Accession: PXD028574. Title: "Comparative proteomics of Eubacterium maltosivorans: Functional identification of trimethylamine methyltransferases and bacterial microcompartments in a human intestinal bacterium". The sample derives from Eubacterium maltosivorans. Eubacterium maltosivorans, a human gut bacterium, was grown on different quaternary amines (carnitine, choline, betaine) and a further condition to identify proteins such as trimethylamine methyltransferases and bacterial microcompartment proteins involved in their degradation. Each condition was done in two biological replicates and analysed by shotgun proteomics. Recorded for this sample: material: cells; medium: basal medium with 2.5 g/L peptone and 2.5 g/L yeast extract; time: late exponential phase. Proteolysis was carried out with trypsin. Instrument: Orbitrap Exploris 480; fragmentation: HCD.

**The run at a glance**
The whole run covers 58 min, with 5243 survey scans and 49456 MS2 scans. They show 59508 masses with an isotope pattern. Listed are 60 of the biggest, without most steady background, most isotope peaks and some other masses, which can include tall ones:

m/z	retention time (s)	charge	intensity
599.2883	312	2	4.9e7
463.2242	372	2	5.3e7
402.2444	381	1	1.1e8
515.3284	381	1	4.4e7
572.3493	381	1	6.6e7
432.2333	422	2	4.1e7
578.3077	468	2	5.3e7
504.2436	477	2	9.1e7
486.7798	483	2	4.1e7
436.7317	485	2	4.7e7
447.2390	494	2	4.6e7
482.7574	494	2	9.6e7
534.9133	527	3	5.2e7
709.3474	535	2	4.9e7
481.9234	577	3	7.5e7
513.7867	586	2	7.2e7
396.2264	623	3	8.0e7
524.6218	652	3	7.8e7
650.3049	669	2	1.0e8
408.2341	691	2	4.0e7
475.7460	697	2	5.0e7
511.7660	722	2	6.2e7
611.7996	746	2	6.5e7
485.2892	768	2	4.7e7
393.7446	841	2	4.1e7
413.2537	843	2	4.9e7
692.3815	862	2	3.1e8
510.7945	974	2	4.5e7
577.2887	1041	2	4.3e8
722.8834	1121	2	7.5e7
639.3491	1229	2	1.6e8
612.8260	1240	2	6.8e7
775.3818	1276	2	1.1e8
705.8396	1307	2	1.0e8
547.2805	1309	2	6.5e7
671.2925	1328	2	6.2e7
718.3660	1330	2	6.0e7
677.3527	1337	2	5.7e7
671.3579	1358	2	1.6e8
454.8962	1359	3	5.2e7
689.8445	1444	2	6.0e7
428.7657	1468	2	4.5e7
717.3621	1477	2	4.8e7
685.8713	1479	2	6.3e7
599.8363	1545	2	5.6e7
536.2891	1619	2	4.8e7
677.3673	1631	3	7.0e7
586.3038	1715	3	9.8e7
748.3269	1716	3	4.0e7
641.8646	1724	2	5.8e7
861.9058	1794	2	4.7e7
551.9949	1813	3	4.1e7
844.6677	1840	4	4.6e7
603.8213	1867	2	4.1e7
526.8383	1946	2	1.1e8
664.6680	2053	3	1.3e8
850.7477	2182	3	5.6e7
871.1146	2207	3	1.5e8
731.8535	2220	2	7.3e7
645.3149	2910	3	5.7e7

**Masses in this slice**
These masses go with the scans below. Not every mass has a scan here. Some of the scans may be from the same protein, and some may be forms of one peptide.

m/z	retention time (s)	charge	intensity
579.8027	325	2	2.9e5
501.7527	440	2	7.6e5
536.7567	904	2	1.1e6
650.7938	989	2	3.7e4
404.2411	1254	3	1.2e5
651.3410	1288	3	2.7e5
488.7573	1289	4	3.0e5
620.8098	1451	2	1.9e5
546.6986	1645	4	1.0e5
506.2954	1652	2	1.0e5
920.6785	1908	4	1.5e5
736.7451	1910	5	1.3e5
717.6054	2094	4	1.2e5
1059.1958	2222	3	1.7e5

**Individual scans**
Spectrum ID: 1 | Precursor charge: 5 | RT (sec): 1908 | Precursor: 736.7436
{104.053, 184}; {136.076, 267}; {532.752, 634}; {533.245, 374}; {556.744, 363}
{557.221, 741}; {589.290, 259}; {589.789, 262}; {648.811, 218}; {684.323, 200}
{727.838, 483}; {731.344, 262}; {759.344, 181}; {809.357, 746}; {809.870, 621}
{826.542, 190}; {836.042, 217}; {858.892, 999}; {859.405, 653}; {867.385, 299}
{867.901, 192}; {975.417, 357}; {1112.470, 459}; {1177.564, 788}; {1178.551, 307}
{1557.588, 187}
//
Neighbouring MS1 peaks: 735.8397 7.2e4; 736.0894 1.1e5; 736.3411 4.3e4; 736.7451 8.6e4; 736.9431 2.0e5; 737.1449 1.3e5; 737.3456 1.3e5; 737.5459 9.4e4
Marked peaks:
ion	m/z
y6	731.344
y8 +ED	975.417
y9 +H	1112.470
y9^2+	556.744
y11^2+ +AI	648.811
y12^2+ +A	684.323
y13^2+ +S	727.838
y14^2+ +Y	809.357
y15^2+ +V	858.892
b9^2+	532.752
b10 +I	1177.564
b10^2+	589.290
b13^2+ +PQD	759.344
b14^2+ +T	809.870
b15^2+ +D	867.385
int PQDTD	557.221
imm M	104.053
imm Y	136.076
b10^2+ isotope	589.789
Candidate: IHIGHDYNNIPQDTDMVVYSAAIHEDNPDMVR (good, 90%)
Protein: UDP-N-acetylmuramate--L-alanine ligase (murC, A0A4P9C9Y5)

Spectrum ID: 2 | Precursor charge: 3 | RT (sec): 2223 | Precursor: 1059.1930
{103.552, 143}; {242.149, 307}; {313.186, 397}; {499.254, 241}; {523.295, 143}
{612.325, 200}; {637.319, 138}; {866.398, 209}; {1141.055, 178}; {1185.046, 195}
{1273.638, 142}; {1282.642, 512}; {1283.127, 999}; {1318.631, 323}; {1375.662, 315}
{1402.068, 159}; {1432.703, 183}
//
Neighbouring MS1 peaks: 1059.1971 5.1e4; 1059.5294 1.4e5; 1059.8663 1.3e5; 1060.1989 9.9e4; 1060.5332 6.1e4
Marked peaks:
ion	m/z
y5	637.319
y8 +GGD	866.398
y23^2+	1141.055
y26^2+ +PVS	1282.642
y28^2+ +DA	1375.662
b3 +GIA	242.149
b4 +A	313.186
b7 +LDA	612.325
y26-H2O^2+	1273.638
b6-H2O	523.295
b31-H2O^2+	1432.703
Candidate: GIAALDAPVSGGDVGAEKGTLSIMVGGDEDVFK (tentative, 60%)
Protein: NAD(P)-dependent oxidoreductase (CPZ25_018755, A0A4V1GMH1), if the peptide is right

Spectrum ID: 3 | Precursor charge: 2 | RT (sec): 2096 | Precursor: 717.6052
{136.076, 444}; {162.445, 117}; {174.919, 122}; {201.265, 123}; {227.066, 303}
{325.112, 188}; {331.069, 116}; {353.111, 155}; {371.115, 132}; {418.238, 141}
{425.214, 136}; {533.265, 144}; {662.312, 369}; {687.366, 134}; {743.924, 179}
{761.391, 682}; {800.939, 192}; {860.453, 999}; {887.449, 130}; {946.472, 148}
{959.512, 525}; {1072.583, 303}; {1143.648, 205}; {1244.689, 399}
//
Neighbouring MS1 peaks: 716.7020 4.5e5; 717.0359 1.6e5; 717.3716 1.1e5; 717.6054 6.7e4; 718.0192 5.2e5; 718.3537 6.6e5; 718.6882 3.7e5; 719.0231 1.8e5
Marked peaks: -
Candidate: no reliable match
Seems to contain ions of: EDGSYNIETALVVVEDDRK, 3+, precursor 718.02. Ions: y3 418.238, y4 533.265, y5 662.312, y7 860.453, y8 959.512, y11 1244.689

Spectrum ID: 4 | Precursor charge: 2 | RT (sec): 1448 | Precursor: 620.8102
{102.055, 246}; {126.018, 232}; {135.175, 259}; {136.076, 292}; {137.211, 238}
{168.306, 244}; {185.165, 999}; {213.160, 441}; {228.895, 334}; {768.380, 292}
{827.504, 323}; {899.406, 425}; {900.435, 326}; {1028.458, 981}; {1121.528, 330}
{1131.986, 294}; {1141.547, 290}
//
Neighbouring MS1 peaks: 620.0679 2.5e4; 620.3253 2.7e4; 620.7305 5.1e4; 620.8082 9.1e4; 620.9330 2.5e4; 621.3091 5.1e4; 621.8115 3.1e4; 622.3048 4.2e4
Marked peaks:
ion	m/z
y6	768.380
y8 +EM	1028.458
y9 +L	1141.547
b2 +VL	213.160
a2	185.165
imm E	102.055
imm Y	136.076
Candidate: VLEMYESLEK (good, 90%)
Protein: NAD(P)-dependent oxidoreductase (CPZ25_018755, A0A4V1GMH1)

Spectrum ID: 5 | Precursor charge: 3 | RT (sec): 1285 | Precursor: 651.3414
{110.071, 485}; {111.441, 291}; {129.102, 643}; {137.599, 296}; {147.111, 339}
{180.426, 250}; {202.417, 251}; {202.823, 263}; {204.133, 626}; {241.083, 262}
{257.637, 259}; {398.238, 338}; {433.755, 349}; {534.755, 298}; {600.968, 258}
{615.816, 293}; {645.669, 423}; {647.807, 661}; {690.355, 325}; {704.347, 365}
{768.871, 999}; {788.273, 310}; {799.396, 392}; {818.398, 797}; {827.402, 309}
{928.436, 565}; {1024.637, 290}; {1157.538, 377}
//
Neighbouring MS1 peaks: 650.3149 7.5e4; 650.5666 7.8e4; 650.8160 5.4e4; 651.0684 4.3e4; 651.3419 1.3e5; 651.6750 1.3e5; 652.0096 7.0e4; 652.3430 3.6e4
Marked peaks:
ion	m/z
y1 +K	147.111
y2 +G	204.133
y7^2+	398.238
y8^2+ +A	433.755
b7	799.396
b8 +E	928.436
b11 +ASA	1157.538
b12^2+ +H	647.807
b13^2+ +L	704.347
b14^2+ +E	768.871
b15^2+ +V	818.398
y1-H2O	129.102
b10-H2O^2+	534.755
parent-NH3^3+	645.669
imm H	110.071
Candidate: IAREEAEEASAHLEVLGK (firm, 99%)
Protein: NAD(P)-dependent oxidoreductase (CPZ25_018755, A0A4V1GMH1)

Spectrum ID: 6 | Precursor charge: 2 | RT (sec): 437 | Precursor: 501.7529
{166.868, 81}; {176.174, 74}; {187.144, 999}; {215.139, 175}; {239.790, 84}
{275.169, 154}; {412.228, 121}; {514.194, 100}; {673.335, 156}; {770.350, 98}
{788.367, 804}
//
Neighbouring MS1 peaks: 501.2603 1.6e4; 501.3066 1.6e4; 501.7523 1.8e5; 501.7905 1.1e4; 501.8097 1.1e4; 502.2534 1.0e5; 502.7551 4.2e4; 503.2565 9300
Marked peaks:
ion	m/z
y3 +GAK	275.169
y4 +H	412.228
y6 +NF	673.335
y7 +D	788.367
b2 +TL	215.139
y7-H2O	770.350
a2	187.144
Candidate: TLDNFHGAK (firm, 99%)
Protein: UDP-N-acetylmuramate--L-alanine ligase (murC, A0A4P9C9Y5)

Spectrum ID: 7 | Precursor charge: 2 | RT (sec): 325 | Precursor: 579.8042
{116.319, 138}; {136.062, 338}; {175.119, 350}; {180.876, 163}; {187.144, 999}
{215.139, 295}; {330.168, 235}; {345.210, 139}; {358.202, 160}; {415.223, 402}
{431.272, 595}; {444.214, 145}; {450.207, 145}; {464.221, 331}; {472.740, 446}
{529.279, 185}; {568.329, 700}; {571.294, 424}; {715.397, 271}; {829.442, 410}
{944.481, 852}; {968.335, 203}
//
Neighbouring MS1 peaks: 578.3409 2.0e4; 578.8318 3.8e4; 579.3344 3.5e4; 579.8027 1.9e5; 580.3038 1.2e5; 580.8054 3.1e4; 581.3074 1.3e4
Compared with scan 6, the neutral mass is about 156.10 Da heavier. Recurring here: that scan's b2. Moved by the same mass: that scan's y3 to 431.272 (y4 here), y4 to 568.329 (y5 here), y6 to 829.442 (y7 here), y7 to 944.481 (y8 here).
Marked peaks:
ion	m/z
y1 +R	175.119
y4 +GAK	431.272
y5 +H	568.329
y6 +F	715.397
y6^2+	358.202
y7 +N	829.442
y7^2+	415.223
y8 +D	944.481
y8^2+	472.740
y9^2+ +L	529.279
b2 +TL	215.139
b3 +D	330.168
b4 +N	444.214
y8-NH3^2+	464.221
a2	187.144
parent-NH3^2+	571.294
Candidate: TLDNFHGAKR (firm, 99%)
Protein: UDP-N-acetylmuramate--L-alanine ligase (murC, A0A4P9C9Y5)

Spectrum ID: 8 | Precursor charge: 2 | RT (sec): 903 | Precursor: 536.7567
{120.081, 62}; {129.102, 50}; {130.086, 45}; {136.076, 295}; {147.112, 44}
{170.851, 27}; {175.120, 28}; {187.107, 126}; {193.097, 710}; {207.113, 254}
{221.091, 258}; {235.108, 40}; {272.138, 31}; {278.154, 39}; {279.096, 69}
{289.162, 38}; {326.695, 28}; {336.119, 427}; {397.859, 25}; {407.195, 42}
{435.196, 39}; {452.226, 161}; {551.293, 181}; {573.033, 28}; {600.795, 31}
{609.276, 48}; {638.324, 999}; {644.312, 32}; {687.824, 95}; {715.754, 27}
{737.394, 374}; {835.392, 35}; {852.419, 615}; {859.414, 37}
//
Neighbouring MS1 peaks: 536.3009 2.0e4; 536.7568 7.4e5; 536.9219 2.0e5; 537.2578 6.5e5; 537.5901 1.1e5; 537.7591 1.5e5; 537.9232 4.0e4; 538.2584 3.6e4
Marked peaks:
ion	m/z
y1 +R	175.120
y2 +N	289.162
y3 +Y	452.226
y4 +V	551.293
y5 +S	638.324
y6 +V	737.394
y7 +D	852.419
b2 +GY	221.091
b3 +D	336.119
y2-NH3	272.138
y3-NH3	435.196
y7-NH3	835.392
a2	193.097
int VS	187.107
int YD	279.096
imm Y	136.076
Candidate: GYDVSVYNR (firm, 99%)
Protein: NAD(P)-dependent oxidoreductase (CPZ25_018755, A0A4V1GMH1)

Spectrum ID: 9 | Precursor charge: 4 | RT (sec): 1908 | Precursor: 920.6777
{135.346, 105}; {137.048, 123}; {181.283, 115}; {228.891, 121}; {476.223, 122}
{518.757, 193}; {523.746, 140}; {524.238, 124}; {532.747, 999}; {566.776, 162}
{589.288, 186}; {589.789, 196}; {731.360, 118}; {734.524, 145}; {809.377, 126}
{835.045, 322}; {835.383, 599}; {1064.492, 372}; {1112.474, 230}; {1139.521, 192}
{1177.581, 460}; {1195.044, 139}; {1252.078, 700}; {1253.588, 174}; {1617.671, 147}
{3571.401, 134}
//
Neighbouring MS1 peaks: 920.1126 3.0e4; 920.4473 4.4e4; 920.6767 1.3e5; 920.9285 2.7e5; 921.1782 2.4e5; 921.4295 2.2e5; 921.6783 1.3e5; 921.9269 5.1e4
The same neutral mass as scan 1, at another charge and at about the same time. Recurring here: that scan's b9^2+, b10, b10^2+, y6 and y9.
Marked peaks:
ion	m/z
y6	731.360
y9 +HED	1112.474
y14^2+	809.377
y20^2+	1139.521
y22^2+ +PQ	1252.078
y22^3+	835.045
b9	1064.492
b9^2+	532.747
b10 +I	1177.581
b10^2+	589.288
y21-NH3^2+	1195.044
b9-H2O^2+	523.746
b9-NH3^2+	524.238
b10^2+ isotope	589.789
y22^3+ isotope	835.383
Candidate: IHIGHDYNNIPQDTDMVVYSAAIHEDNPDMVR (tentative, 60%)
Protein: UDP-N-acetylmuramate--L-alanine ligase (murC, A0A4P9C9Y5), if the peptide is right

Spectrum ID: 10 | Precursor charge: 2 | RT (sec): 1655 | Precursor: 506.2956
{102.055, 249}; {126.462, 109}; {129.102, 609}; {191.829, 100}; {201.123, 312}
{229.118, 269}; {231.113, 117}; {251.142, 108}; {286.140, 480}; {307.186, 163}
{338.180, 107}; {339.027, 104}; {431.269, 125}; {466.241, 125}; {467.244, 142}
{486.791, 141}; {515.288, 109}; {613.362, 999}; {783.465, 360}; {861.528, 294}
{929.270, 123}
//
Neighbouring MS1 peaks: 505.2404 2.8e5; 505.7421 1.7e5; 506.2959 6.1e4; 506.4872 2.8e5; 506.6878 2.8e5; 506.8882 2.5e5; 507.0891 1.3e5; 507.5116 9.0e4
Marked peaks:
ion	m/z
y5	613.362
y5^2+	307.186
y7 +GL	783.465
b2 +DL	229.118
b3 +G	286.140
a2	201.123
imm E	102.055
Candidate: DLGLPIVER (good, 90%)
Protein: UDP-N-acetylmuramate--L-alanine ligase (murC, A0A4P9C9Y5)

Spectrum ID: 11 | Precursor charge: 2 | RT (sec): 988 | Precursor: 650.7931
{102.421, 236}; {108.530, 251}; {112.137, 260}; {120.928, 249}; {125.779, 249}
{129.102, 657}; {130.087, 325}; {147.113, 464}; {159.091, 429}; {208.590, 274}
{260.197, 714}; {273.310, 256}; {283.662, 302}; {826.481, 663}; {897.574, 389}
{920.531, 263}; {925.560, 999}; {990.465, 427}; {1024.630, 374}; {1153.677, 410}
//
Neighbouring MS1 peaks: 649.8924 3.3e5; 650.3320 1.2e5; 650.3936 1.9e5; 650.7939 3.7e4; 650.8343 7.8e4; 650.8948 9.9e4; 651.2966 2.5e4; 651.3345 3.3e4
Marked peaks: -
Candidate: unknown

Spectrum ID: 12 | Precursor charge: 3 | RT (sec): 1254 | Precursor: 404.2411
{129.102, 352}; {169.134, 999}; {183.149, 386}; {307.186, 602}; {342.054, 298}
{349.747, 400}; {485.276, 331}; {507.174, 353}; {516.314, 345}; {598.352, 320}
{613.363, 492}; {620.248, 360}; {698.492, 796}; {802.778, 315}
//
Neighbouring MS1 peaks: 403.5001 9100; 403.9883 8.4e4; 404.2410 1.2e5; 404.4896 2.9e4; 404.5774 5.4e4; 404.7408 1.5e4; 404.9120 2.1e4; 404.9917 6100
Compared with scan 10, the neutral mass is about 199.12 Da heavier. Recurring here: scan 10's y5 and y5^2+. Moved by the same mass: scan 10's b3 to 485.276 (b5 here).
Marked peaks:
ion	m/z
y4	516.314
y5 +P	613.363
y5^2+	307.186
b5	485.276
b6 +L	598.352
Candidate: AKDLGLPIVER (good, 90%)
Protein: UDP-N-acetylmuramate--L-alanine ligase (murC, A0A4P9C9Y5)

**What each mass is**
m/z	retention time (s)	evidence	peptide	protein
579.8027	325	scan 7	TLDNFHGAKR	murC
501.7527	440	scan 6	TLDNFHGAK	murC
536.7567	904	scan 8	GYDVSVYNR	NAD(P)-dependent oxidoreductase (A0A4V1GMH1)
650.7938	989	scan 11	unlabelled	-
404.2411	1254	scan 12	AKDLGLPIVER	murC
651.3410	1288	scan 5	IAREEAEEASAHLEVLGK	NAD(P)-dependent oxidoreductase (A0A4V1GMH1)
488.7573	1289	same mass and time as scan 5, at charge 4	IAREEAEEASAHLEVLGK	NAD(P)-dependent oxidoreductase (A0A4V1GMH1)
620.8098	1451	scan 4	VLEMYESLEK	NAD(P)-dependent oxidoreductase (A0A4V1GMH1)
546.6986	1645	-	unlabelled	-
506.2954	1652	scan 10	DLGLPIVER	murC
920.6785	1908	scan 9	IHIGHDYNNIPQDTDMVVYSAAIHEDNPDMVR (uncertain)	murC, if the peptide is right
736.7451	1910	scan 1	IHIGHDYNNIPQDTDMVVYSAAIHEDNPDMVR	murC
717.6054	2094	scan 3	unlabelled	-
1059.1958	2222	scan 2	GIAALDAPVSGGDVGAEKGTLSIMVGGDEDVFK (uncertain)	NAD(P)-dependent oxidoreductase (A0A4V1GMH1), if the peptide is right

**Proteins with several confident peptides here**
- Scans 1, 6, 7, 10 and 12: 5 peptides of UDP-N-acetylmuramate--L-alanine ligase (murC, A0A4P9C9Y5). These scans cover residues 61-103 and 314-323 of its 471 residues. Scan 9 may belong here too.
- Scans 4, 5 and 8: 3 peptides of NAD(P)-dependent oxidoreductase (CPZ25_018755, A0A4V1GMH1). These scans cover residues 23-31 and 242-269 of its 286 residues. Scan 2 may belong here too.